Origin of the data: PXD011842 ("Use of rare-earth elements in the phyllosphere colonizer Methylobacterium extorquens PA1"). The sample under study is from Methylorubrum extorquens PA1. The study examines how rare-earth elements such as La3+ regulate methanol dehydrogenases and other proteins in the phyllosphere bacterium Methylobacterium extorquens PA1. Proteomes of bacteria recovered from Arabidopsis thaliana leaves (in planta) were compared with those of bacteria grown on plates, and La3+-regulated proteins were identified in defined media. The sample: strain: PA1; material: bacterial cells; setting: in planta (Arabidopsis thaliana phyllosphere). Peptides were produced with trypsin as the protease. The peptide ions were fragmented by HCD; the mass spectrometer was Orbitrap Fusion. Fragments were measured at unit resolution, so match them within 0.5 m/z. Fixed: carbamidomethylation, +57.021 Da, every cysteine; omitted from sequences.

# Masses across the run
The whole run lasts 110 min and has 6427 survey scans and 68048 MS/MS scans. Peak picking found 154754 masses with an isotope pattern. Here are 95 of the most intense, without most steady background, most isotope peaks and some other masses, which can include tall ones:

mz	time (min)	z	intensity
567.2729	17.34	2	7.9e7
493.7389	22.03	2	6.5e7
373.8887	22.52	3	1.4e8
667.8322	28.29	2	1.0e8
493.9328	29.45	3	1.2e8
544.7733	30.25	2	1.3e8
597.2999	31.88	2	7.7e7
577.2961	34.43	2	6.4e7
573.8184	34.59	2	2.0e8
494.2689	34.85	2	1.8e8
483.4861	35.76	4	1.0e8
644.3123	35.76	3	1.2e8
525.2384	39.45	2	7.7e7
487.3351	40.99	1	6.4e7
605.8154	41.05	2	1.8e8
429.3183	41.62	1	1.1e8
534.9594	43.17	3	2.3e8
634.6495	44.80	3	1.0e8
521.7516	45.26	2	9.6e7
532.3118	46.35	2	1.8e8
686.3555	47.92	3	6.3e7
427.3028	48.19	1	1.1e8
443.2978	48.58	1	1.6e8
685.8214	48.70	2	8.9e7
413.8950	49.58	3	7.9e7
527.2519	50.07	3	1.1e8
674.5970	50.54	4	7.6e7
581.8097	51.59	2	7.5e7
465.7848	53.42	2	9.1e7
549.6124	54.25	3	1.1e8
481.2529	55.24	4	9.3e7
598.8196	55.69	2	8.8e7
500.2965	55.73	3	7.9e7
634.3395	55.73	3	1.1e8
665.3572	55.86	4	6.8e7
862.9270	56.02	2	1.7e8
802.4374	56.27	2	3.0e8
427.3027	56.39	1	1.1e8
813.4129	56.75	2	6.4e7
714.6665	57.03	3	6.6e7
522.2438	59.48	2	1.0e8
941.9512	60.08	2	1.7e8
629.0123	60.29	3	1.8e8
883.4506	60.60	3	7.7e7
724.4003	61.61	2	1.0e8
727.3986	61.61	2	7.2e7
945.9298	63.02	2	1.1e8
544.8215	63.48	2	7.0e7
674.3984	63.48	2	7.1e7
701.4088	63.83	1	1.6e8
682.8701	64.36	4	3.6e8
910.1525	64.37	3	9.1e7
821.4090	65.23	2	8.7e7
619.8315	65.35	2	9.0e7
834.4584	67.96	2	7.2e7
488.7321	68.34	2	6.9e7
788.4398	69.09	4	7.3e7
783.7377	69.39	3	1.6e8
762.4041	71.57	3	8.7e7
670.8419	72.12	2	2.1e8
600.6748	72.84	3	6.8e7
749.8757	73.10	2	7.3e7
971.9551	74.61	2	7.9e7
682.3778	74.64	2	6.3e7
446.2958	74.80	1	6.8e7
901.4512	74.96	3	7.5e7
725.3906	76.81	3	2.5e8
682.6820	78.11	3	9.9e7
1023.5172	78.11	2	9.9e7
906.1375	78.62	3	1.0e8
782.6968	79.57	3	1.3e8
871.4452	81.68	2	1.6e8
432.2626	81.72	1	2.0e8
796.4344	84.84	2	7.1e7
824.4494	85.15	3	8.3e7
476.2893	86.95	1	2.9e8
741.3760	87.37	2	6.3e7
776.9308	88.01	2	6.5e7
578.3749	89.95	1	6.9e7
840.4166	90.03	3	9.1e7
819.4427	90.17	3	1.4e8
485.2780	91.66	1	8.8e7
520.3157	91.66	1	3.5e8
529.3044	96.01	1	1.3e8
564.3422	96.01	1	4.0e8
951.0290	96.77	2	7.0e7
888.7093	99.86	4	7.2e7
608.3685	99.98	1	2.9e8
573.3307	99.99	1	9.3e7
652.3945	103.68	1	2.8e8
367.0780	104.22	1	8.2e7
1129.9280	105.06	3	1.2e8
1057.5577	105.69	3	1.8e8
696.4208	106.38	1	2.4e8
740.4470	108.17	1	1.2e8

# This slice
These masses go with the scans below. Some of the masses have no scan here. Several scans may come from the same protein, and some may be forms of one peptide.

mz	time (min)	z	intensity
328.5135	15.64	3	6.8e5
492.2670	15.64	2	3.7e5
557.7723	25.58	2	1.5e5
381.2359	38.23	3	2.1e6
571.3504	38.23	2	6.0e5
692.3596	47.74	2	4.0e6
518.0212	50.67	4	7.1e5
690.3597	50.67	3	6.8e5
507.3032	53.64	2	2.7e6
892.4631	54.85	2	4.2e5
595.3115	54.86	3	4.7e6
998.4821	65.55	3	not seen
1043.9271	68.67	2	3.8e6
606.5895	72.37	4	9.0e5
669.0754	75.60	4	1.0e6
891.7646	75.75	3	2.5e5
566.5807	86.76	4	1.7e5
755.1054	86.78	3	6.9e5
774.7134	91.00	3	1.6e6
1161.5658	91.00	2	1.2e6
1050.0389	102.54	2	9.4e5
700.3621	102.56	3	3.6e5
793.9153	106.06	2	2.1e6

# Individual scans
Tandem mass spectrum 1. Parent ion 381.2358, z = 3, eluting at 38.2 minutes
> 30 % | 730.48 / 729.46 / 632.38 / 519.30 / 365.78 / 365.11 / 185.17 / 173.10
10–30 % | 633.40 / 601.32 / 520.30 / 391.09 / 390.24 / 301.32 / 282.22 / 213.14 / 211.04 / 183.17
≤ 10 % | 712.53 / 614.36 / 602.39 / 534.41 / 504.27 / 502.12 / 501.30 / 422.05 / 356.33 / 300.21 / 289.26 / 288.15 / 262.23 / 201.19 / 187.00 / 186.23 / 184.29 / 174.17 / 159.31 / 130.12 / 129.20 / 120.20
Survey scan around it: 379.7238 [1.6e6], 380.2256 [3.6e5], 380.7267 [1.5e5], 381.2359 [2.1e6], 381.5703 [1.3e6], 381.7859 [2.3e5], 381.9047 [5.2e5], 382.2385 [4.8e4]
Best hit: LVSIPLESRK
Probability correct: 0.99
Other possibilities: nothing close
From: N-acetyl-gamma-glutamyl-phosphate reductase (argC, A0A2N9AJF4, Methylorubrum extorquens)
Fragment assignments: {"129.20": "y(1)-H2O", "185.17": "a(2)", "213.14": "b(2)", "282.22": "b(3)-H2O", "300.21": "b(3)", "356.33": "y(6)-H2O 2+", "365.11": "y(6) 2+", "390.24": "y(3)", "422.05": "y(7) 2+", "501.30": "y(4)-H2O", "519.30": "y(4)", "520.30": "y(4) isotope", "614.36": "y(5)-H2O", "632.38": "y(5)", "633.40": "y(5) isotope", "729.46": "y(6)"}

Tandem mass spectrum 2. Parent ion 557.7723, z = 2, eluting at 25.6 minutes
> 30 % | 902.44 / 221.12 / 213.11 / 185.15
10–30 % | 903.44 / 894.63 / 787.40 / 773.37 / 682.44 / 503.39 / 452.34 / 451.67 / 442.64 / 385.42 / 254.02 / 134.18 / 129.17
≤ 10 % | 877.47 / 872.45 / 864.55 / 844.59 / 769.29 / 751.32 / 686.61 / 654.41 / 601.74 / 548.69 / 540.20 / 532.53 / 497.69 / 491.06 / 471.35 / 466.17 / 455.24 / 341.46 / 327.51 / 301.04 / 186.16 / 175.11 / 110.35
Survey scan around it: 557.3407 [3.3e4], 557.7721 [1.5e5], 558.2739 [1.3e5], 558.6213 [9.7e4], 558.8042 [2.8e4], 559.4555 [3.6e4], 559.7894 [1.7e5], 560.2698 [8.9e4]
Best hit: VLPRPDSESD
Probability correct: 0.90
Other possibilities: nothing close
From: FMN reductase (NADH) RutF 2 (rutF2, A9W6X8, Methylorubrum extorquens)
Fragment assignments: {"134.18": "y(1)", "185.15": "a(2)", "213.11": "b(2)", "221.12": "y(2)", "451.67": "y(8) 2+", "466.17": "b(4)", "548.69": "p-H2O 2+", "787.40": "y(7)-H2O", "877.47": "b(8)-NH3", "894.63": "b(8)", "902.44": "y(8)", "903.44": "y(8) isotope"}

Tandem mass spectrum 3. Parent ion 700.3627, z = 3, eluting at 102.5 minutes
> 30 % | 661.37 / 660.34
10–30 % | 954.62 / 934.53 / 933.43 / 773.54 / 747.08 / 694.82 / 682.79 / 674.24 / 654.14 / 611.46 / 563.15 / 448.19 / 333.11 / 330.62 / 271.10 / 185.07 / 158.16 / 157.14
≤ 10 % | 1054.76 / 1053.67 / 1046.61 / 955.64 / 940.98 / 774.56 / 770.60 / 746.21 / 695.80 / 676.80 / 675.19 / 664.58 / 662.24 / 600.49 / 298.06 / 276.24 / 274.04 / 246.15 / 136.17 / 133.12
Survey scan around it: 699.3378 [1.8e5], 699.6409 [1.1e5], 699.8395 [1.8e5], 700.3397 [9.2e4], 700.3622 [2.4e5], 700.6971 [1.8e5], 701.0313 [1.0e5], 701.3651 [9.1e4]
Best hit: AILEEVDLAVLCLPDDASR
Probability correct: 0.99
Other possibilities: nothing close
From: N-acetyl-gamma-glutamyl-phosphate reductase (argC, A0A2N9AJF4, Methylorubrum extorquens)
Fragment assignments: {"157.14": "a(2) or y(1)-H2O", "185.07": "b(2)", "298.06": "b(3)", "330.62": "y(6) 2+", "333.11": "y(3)", "448.19": "y(4)", "563.15": "y(5)", "660.34": "y(6)", "661.37": "y(6) isotope", "770.60": "b(7)", "773.54": "y(7)", "774.56": "y(7) isotope", "933.43": "y(8)", "934.53": "y(8) isotope", "954.62": "b(9)", "955.64": "b(9) isotope", "1046.61": "y(9)", "1053.67": "b(10)"}

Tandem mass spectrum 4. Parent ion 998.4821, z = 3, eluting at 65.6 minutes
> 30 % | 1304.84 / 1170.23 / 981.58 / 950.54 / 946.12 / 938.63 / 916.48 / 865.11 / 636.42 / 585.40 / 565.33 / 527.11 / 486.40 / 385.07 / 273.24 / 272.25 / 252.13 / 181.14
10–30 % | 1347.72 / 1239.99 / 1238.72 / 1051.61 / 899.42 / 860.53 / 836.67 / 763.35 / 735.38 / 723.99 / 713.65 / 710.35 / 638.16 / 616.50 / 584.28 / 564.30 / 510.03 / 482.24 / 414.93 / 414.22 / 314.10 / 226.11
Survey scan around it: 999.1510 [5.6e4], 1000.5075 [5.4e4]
Best hit: not identified

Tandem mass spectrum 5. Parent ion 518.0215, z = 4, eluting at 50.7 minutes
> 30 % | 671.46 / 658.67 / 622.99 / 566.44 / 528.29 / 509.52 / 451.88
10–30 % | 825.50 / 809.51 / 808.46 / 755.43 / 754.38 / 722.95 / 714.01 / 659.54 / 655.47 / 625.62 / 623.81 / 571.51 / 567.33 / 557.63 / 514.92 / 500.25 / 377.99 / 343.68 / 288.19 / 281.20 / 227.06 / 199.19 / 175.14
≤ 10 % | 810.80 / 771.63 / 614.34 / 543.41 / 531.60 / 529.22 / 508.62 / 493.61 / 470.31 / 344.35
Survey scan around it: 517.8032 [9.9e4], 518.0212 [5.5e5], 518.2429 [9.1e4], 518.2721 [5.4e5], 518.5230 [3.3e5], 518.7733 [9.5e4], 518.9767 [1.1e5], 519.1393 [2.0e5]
Best hit: ERLEPEALNDTDRLELR
Probability correct: 0.99
Other possibilities: nothing close
From: N-acetyl-gamma-glutamyl-phosphate reductase (argC, A0A2N9AJF4, Methylorubrum extorquens)
Fragment assignments: {"175.14": "y(1)", "288.19": "y(2)", "377.99": "b(6) 2+ or y(9) 3+", "451.88": "y(7) 2+", "500.25": "a(4) or y(8)-H2O 2+", "509.52": "y(8) 2+", "514.92": "y(13) 3+", "528.29": "b(4)", "529.22": "b(4) isotope", "566.44": "y(9) 2+", "622.99": "y(10) 2+", "658.67": "y(11) 2+", "714.01": "y(12)-H2O 2+", "722.95": "y(12) 2+", "754.38": "b(6)", "755.43": "b(6) isotope", "771.63": "y(13) 2+", "825.50": "b(7)"}

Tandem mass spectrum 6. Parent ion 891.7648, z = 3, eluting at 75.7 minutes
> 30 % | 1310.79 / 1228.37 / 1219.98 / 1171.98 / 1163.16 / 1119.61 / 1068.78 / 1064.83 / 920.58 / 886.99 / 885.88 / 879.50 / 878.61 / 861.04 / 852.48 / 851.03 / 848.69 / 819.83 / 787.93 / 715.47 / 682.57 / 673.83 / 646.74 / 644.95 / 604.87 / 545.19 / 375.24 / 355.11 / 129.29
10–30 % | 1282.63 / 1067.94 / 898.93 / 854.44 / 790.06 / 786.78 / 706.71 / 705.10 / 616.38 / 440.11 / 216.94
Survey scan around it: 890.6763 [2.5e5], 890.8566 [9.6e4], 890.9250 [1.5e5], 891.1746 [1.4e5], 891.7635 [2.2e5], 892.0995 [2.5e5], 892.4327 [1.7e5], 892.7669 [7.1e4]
Best hit: SMIESYERGEGAPFQLYGLGFGHK
Probability correct: 0.90
Other possibilities: nothing close
From: N-acetyl-gamma-glutamyl-phosphate reductase (argC, A0A2N9AJF4, Methylorubrum extorquens)
Fragment assignments: {"129.29": "y(1)-H2O", "440.11": "y(8) 2+", "545.19": "y(5)", "682.57": "y(12) 2+", "715.47": "y(7)", "878.61": "y(8)", "885.88": "p-H2O 3+", "1119.61": "y(10)", "1171.98": "y(21) 2+", "1228.37": "y(22) 2+", "1282.63": "a(12)", "1310.79": "b(12)"}

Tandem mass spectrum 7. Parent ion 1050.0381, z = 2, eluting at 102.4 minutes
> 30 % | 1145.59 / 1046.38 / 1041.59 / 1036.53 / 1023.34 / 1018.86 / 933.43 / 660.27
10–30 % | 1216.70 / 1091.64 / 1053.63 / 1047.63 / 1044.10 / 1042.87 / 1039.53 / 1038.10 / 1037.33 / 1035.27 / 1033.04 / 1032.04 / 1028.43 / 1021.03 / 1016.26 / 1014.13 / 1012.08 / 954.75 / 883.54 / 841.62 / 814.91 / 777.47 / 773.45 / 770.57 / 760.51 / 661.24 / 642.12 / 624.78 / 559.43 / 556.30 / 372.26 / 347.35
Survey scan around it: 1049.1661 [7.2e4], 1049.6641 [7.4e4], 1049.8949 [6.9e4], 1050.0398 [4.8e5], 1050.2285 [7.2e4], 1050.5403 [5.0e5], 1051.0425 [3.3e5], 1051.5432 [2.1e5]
Same neutral mass as scan 3, at another charge and at about the same time. Recurring here: scan 3's b(7), b(10), y(6), y(7), y(8) and y(9).
Best hit: AILEEVDLAVLCLPDDASR
Probability correct: 0.99
Other possibilities: nothing close
From: N-acetyl-gamma-glutamyl-phosphate reductase (argC, A0A2N9AJF4, Methylorubrum extorquens)
Fragment assignments: {"556.30": "b(5)", "660.27": "y(6)", "661.24": "y(6) isotope", "770.57": "b(7)", "773.45": "y(7)", "883.54": "b(8)", "933.43": "y(8)", "1046.38": "y(9)", "1053.63": "b(10)", "1145.59": "y(10)", "1216.70": "y(11)"}

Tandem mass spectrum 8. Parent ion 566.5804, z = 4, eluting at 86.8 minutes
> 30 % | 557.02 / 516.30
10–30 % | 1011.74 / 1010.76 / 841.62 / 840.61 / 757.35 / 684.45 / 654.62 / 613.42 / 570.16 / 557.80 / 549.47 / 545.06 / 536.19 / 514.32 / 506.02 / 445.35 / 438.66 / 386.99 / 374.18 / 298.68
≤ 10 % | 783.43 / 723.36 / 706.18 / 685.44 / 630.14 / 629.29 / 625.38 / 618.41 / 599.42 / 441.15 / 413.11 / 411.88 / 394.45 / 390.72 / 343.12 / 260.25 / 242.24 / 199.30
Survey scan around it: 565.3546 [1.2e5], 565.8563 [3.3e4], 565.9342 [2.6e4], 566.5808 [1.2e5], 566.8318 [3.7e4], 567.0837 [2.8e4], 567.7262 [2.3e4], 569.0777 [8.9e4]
Best hit: RGIGTGAAVGLGIAGLAAGAIAAGAAR
Probability correct: 0.90
Other possibilities: nothing close
From: Transmembrane protein (BK022_02320, A0A1S1P9T5, Methylorubrum extorquens)
Fragment assignments: {"374.18": "y(4)", "445.35": "y(5)", "506.02": "b(12) 2+", "516.30": "y(6)", "613.42": "b(7)", "629.29": "y(7)", "684.45": "b(8)", "685.44": "b(8) isotope", "757.35": "y(9)", "783.43": "b(9)", "840.61": "b(10)", "1010.76": "b(12)", "1011.74": "b(12) isotope"}

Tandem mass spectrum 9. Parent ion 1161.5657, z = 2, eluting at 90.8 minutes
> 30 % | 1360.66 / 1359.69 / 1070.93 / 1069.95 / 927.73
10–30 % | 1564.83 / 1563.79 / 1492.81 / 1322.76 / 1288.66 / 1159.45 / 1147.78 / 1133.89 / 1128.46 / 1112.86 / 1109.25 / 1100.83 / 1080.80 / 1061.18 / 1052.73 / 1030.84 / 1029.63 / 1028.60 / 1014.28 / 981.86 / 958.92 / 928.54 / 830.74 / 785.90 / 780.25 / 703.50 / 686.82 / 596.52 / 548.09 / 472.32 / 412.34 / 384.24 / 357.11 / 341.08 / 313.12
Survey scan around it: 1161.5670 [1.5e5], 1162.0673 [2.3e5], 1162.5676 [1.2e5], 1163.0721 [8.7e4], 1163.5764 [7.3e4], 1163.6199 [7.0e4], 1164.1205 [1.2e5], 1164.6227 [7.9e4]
Best hit: IAPGWAYGFAEMTPDQAEVIR
Probability correct: 0.90
Other possibilities: nothing close
From: N-acetyl-gamma-glutamyl-phosphate reductase (argC, A0A2N9AJF4, Methylorubrum extorquens)
Fragment assignments: {"596.52": "b(6)", "830.74": "y(7)", "927.73": "y(8)", "928.54": "y(8) isotope", "1028.60": "y(9)", "1069.95": "y(19) 2+", "1159.45": "y(10)", "1288.66": "y(11)", "1359.69": "y(12)", "1492.81": "b(14)", "1563.79": "y(14)", "1564.83": "y(14) isotope"}

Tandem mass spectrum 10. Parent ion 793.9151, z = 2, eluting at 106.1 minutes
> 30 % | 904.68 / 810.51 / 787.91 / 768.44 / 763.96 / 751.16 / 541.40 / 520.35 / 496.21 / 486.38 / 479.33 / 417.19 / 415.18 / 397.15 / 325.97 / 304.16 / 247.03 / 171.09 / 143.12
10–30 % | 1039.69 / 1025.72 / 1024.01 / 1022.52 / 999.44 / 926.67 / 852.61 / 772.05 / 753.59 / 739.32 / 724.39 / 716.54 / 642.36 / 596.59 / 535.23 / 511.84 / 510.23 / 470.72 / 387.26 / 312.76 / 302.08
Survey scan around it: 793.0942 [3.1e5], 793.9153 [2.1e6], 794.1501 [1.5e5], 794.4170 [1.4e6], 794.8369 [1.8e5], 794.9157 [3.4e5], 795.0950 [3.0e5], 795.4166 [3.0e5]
Best hit: GASGAAVQNLGLMLGLD
Probability correct: 0.90
Other possibilities: nothing close
From: N-acetyl-gamma-glutamyl-phosphate reductase (argC, A0A2N9AJF4, Methylorubrum extorquens)
Fragment assignments: {"247.03": "y(2)", "304.16": "y(3)", "387.26": "a(6)", "397.15": "b(6)-H2O", "415.18": "b(6)", "417.19": "y(4)", "496.21": "b(7)-H2O", "642.36": "b(8)", "739.32": "b(9)-NH3", "926.67": "b(11)", "1022.52": "b(12)-NH3", "1039.69": "b(12)"}

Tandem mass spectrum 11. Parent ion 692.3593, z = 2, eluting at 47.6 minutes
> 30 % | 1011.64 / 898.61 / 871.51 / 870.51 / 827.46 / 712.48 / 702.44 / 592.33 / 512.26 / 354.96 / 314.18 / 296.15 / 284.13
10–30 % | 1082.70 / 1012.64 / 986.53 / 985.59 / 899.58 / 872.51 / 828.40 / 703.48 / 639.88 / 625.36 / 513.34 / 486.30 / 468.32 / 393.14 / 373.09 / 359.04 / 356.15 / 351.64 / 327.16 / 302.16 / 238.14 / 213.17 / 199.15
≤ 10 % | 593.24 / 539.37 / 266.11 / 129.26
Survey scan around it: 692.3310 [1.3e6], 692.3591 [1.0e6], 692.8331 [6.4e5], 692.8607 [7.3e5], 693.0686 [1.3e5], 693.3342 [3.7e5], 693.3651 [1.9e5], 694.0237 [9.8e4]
Best hit: ETAALADSLPGGGPK
Probability correct: 0.99
Other possibilities: nothing close
From: N-acetyl-gamma-glutamyl-phosphate reductase (argC, A0A2N9AJF4, Methylorubrum extorquens)
Fragment assignments: {"213.17": "b(2)-H2O", "284.13": "b(3)-H2O", "302.16": "b(3)", "373.09": "b(4)", "468.32": "b(5)-H2O", "486.30": "b(5)", "512.26": "y(6)", "513.34": "y(6) isotope", "539.37": "b(6)-H2O", "625.36": "y(7)", "712.48": "y(8)", "827.46": "y(9)", "828.40": "y(9) isotope", "872.51": "b(9)", "898.61": "y(10)", "899.58": "y(10) isotope", "1011.64": "y(11)", "1012.64": "y(11) isotope", "1082.70": "y(12)"}

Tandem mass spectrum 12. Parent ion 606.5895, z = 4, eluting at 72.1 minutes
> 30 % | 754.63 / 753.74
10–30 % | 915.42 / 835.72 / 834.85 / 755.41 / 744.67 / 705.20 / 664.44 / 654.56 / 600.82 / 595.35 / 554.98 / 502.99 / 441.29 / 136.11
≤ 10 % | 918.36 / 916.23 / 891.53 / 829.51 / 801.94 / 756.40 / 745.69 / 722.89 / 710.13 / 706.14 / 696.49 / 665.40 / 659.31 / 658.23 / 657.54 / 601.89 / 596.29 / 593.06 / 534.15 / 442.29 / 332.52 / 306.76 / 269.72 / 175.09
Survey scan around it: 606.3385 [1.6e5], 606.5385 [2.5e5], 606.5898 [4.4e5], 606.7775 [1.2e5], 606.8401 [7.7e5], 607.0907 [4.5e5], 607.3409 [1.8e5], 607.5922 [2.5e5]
Best hit: RVANPGCYPTGAIALLRPLVER
Probability correct: 0.99
Other possibilities: nothing close
From: N-acetyl-gamma-glutamyl-phosphate reductase (argC, A0A2N9AJF4, Methylorubrum extorquens)
Fragment assignments: {"136.11": "Y immonium", "175.09": "y(1)", "269.72": "b(5) 2+", "441.29": "b(4)", "442.29": "b(4) isotope", "502.99": "y(14) 3+", "534.15": "y(9) 2+", "595.35": "b(6)", "654.56": "y(12) 2+", "705.20": "y(13) 2+", "744.67": "y(14)-H2O 2+ or b(21)-H2O 3+", "753.74": "y(14) 2+", "834.85": "y(15) 2+", "915.42": "y(16) 2+", "918.36": "b(8)"}

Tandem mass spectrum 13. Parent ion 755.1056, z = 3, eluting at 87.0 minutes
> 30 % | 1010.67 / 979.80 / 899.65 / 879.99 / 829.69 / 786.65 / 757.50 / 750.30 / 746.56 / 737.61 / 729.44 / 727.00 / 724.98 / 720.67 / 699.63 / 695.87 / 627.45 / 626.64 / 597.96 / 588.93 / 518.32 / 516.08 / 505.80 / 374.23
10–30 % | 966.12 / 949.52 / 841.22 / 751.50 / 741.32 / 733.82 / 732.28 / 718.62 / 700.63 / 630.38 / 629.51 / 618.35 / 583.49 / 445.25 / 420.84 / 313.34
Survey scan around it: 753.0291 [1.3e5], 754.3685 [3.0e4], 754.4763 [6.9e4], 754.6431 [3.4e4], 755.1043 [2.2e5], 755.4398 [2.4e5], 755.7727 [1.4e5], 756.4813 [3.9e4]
The same neutral mass as scan 8, at another charge and at about the same time. The peaks in common include scan 8's b(12), b(12) 2+, y(4), y(5), y(7) and y(9).
Best hit: RGIGTGAAVGLGIAGLAAGAIAAGAAR
Probability correct: 0.99
Other possibilities: nothing close
From: Transmembrane protein (BK022_02320, A0A1S1P9T5, Methylorubrum extorquens)
Fragment assignments: {"374.23": "y(4)", "420.84": "b(10) 2+", "445.25": "y(5)", "505.80": "b(12) 2+", "597.96": "b(14) 2+", "626.64": "b(15) 2+", "629.51": "y(7)", "718.62": "b(17) 2+", "741.32": "y(18) 2+", "757.50": "y(9)", "899.65": "y(11)", "1010.67": "b(12)"}

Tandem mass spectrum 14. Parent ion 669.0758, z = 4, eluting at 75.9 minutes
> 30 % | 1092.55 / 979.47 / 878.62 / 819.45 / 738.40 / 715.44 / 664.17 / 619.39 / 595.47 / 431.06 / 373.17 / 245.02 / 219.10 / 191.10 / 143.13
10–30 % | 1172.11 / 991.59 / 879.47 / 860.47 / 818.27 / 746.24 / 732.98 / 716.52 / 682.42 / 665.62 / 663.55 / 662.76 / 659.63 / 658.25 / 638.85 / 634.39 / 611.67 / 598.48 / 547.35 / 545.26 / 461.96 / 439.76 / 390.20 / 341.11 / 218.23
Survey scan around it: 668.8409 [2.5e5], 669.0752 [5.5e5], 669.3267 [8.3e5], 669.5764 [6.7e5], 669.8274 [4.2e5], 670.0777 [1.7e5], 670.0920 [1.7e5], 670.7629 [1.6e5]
Same neutral mass as scan 6, at another charge and at about the same time. Shared peaks include that scan's y(5), y(7), y(8), y(8) 2+ and y(12) 2+.
Best hit: SMIESYERGEGAPFQLYGLGFGHK
Probability correct: 0.99
Other possibilities: nothing close
From: N-acetyl-gamma-glutamyl-phosphate reductase (argC, A0A2N9AJF4, Methylorubrum extorquens)
Fragment assignments: {"191.10": "a(2)", "219.10": "b(2)", "341.11": "y(3)", "439.76": "y(8) 2+", "545.26": "y(5)", "682.42": "y(12) 2+", "715.44": "y(7)", "716.52": "y(7) isotope", "738.40": "y(20) 3+", "746.24": "y(14) 2+", "819.45": "y(22) 3+", "860.47": "y(8)-H2O", "878.62": "y(8)", "879.47": "y(8) isotope", "979.47": "b(8)-NH3 or b(17) 2+", "991.59": "y(9)"}

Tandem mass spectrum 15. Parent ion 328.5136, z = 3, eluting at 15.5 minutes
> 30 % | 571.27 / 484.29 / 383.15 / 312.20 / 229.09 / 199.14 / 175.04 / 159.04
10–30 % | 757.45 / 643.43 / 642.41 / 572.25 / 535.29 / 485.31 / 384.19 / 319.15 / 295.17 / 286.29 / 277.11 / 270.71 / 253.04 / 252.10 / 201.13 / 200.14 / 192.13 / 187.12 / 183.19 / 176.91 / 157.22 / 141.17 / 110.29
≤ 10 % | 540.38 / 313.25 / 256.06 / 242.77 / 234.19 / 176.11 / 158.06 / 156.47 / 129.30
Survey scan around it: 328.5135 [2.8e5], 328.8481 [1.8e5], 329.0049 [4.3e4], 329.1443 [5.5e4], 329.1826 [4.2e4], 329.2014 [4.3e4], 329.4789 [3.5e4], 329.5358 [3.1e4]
Best hit: LLDASTAHR
Probability correct: 0.99
Other possibilities: nothing close
From: N-acetyl-gamma-glutamyl-phosphate reductase (argC, A0A2N9AJF4, Methylorubrum extorquens)
Fragment assignments: {"110.29": "H immonium", "175.04": "y(1)", "192.13": "y(3) 2+", "199.14": "a(2)", "242.77": "y(4) 2+", "286.29": "y(5) 2+", "295.17": "y(2)-NH3", "312.20": "y(2)", "383.15": "y(3)", "384.19": "y(3) isotope", "484.29": "y(4)", "485.31": "y(4) isotope", "571.27": "y(5)", "572.25": "y(5) isotope", "642.41": "y(6)", "757.45": "y(7)"}

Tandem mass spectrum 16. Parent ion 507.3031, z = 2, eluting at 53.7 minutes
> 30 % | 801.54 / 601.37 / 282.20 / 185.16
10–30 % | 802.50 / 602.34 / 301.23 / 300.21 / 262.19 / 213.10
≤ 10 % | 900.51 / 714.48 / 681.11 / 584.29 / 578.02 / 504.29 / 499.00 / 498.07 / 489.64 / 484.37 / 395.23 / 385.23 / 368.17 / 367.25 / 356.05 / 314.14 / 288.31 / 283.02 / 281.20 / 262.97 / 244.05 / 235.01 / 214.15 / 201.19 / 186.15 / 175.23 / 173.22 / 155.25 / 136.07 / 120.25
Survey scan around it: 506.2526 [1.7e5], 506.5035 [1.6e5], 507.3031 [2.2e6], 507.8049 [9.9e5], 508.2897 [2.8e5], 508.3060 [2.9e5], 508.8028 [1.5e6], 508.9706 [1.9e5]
Relative to scan 1, this peptide measures about 128.09 Da lighter. Recurring here: that scan's b(2) and b(3). Shifted by that mass, divided by the ion's charge: that scan's y(3) to 262.19 (y(2) here), y(5) to 504.29 (y(4) here), y(6) to 601.37 (y(5) here), y(6) 2+ to 301.23 (y(5) 2+ here).
Best hit: LVSIPLESR
Probability correct: 0.99
Other possibilities: nothing close
From: N-acetyl-gamma-glutamyl-phosphate reductase (argC, A0A2N9AJF4, Methylorubrum extorquens)
Fragment assignments: {"175.23": "y(1)", "185.16": "a(2)", "213.10": "b(2)", "262.19": "y(2)", "282.20": "b(3)-H2O", "300.21": "b(3)", "301.23": "y(5) 2+", "385.23": "a(4)", "395.23": "b(4)-H2O", "504.29": "y(4)", "584.29": "y(5)-NH3", "601.37": "y(5)", "602.34": "y(5) isotope", "714.48": "y(6)", "801.54": "y(7)", "802.50": "y(7) isotope", "900.51": "y(8)"}

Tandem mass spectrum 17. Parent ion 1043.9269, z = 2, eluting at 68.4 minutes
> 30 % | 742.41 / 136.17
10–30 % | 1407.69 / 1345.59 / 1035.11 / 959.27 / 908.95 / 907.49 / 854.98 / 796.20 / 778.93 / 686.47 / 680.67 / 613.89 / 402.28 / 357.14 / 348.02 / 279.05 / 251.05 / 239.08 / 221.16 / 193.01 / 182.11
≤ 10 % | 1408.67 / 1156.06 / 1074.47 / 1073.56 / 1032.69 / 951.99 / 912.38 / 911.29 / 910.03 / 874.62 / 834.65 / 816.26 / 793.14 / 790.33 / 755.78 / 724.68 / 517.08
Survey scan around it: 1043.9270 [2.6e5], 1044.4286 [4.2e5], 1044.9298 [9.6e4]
Best hit: DSYYGRPAYGGGYYDYGY
Probability correct: 0.90
Other possibilities: nothing close
From: Transmembrane protein (BK022_02320, A0A1S1P9T5, Methylorubrum extorquens)
Fragment assignments: {"136.17": "Y immonium", "182.11": "y(1)", "221.16": "y(2)-H2O", "239.08": "y(2)", "402.28": "y(3)", "742.41": "b(6)", "1035.11": "p-H2O 2+", "1073.56": "b(9)", "1345.59": "y(12)", "1407.69": "b(13)", "1408.67": "b(13) isotope"}

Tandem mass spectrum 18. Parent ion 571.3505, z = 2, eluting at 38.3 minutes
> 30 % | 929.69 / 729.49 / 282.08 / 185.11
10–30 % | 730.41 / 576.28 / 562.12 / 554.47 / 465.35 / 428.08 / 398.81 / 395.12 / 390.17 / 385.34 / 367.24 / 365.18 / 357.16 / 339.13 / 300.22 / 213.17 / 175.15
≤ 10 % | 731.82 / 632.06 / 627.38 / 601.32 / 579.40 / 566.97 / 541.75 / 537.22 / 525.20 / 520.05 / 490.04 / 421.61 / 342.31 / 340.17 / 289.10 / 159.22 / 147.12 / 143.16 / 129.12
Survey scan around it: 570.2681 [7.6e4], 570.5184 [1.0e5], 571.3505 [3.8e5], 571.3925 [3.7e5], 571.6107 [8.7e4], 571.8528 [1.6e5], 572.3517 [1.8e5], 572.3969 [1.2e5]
Same neutral mass as scan 1, at another charge and at about the same time. Shared peaks include that scan's b(2), b(3), y(3), y(6), y(6) 2+ and y(7) 2+.
Best hit: LVSIPLESRK
Probability correct: 0.99
Other possibilities: nothing close
From: N-acetyl-gamma-glutamyl-phosphate reductase (argC, A0A2N9AJF4, Methylorubrum extorquens)
Fragment assignments: {"129.12": "y(1)-H2O", "147.12": "y(1)", "185.11": "a(2)", "213.17": "b(2)", "282.08": "b(3)-H2O", "300.22": "b(3)", "365.18": "y(6) 2+", "385.34": "a(4)", "390.17": "y(3)", "421.61": "y(7) 2+", "465.35": "y(8) 2+", "729.49": "y(6)", "730.41": "y(6) isotope", "929.69": "y(8)"}

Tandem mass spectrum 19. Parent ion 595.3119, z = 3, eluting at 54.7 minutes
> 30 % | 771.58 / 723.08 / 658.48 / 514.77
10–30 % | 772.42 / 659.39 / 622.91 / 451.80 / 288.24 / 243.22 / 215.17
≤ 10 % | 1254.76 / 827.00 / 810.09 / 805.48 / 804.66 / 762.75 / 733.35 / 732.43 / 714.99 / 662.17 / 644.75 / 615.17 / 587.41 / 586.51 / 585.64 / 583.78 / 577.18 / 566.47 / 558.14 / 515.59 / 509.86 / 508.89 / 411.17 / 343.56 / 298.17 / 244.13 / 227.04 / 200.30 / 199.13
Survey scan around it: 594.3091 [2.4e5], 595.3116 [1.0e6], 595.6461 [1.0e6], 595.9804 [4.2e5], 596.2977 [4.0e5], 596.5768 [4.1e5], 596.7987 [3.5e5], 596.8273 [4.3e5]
Relative to scan 5, this peptide measures about 285.14 Da lighter. The peaks in common include that scan's y(2), y(7) 2+, y(9) 2+, y(10) 2+, y(11) 2+, y(12) 2+, y(13) 2+ and y(13) 3+. Moved by the same mass: scan 5's b(4) to 243.22 (b(2) here).
Best hit: LEPEALNDTDRLELR
Probability correct: 0.99
Other possibilities: nothing close
From: N-acetyl-gamma-glutamyl-phosphate reductase (argC, A0A2N9AJF4, Methylorubrum extorquens)
Fragment assignments: {"215.17": "a(2)", "243.22": "b(2)", "288.24": "y(2)", "451.80": "y(7) 2+", "514.77": "y(13) 3+", "566.47": "y(9) 2+", "622.91": "y(10) 2+", "658.48": "y(11) 2+", "723.08": "y(12) 2+", "771.58": "y(13) 2+", "805.48": "b(14) 2+", "827.00": "y(14)-H2O 2+", "1254.76": "b(11)"}

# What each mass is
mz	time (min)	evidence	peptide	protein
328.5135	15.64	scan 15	LLDASTAHR	argC
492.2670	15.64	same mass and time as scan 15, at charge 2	LLDASTAHR	argC
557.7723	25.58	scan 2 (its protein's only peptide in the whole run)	VLPRPDSESD	rutF2 (rests on one peptide)
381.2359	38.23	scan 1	LVSIPLESRK	argC
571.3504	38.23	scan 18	LVSIPLESRK	argC
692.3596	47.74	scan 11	ETAALADSLPGGGPK	argC
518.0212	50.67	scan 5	ERLEPEALNDTDRLELR	argC
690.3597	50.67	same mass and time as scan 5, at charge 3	ERLEPEALNDTDRLELR	argC
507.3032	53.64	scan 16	LVSIPLESR	argC
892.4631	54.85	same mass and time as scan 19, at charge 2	LEPEALNDTDRLELR	argC
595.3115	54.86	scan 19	LEPEALNDTDRLELR	argC
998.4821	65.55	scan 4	unassigned	-
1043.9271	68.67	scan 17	DSYYGRPAYGGGYYDYGY	Transmembrane protein (A0A1S1P9T5)
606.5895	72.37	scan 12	RVANPGCYPTGAIALLRPLVER	argC
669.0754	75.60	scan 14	SMIESYERGEGAPFQLYGLGFGHK	argC
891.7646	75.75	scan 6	SMIESYERGEGAPFQLYGLGFGHK	argC
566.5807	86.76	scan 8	RGIGTGAAVGLGIAGLAAGAIAAGAAR	Transmembrane protein (A0A1S1P9T5)
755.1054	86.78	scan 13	RGIGTGAAVGLGIAGLAAGAIAAGAAR	Transmembrane protein (A0A1S1P9T5)
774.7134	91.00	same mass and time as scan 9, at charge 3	IAPGWAYGFAEMTPDQAEVIR	argC
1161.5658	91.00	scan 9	IAPGWAYGFAEMTPDQAEVIR	argC
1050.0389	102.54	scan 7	AILEEVDLAVLCLPDDASR	argC
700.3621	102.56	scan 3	AILEEVDLAVLCLPDDASR	argC
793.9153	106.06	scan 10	GASGAAVQNLGLMLGLD	argC

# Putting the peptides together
- Scans 1, 3, 5, 6, 7, 9, 10, 11, 12, 14, 15, 16, 18 and 19: 11 peptides of N-acetyl-gamma-glutamyl-phosphate reductase (argC, A0A2N9AJF4, Methylorubrum extorquens). These scans cover residues 35-44, 51-114, 118-139, 162-185, 260-276 and 298-314 of its 314 residues.
- Scans 8, 13 and 17: 2 peptides of Transmembrane protein (BK022_02320, A0A1S1P9T5, Methylorubrum extorquens). These scans cover residues 54-80 and 86-103 of its 103 residues.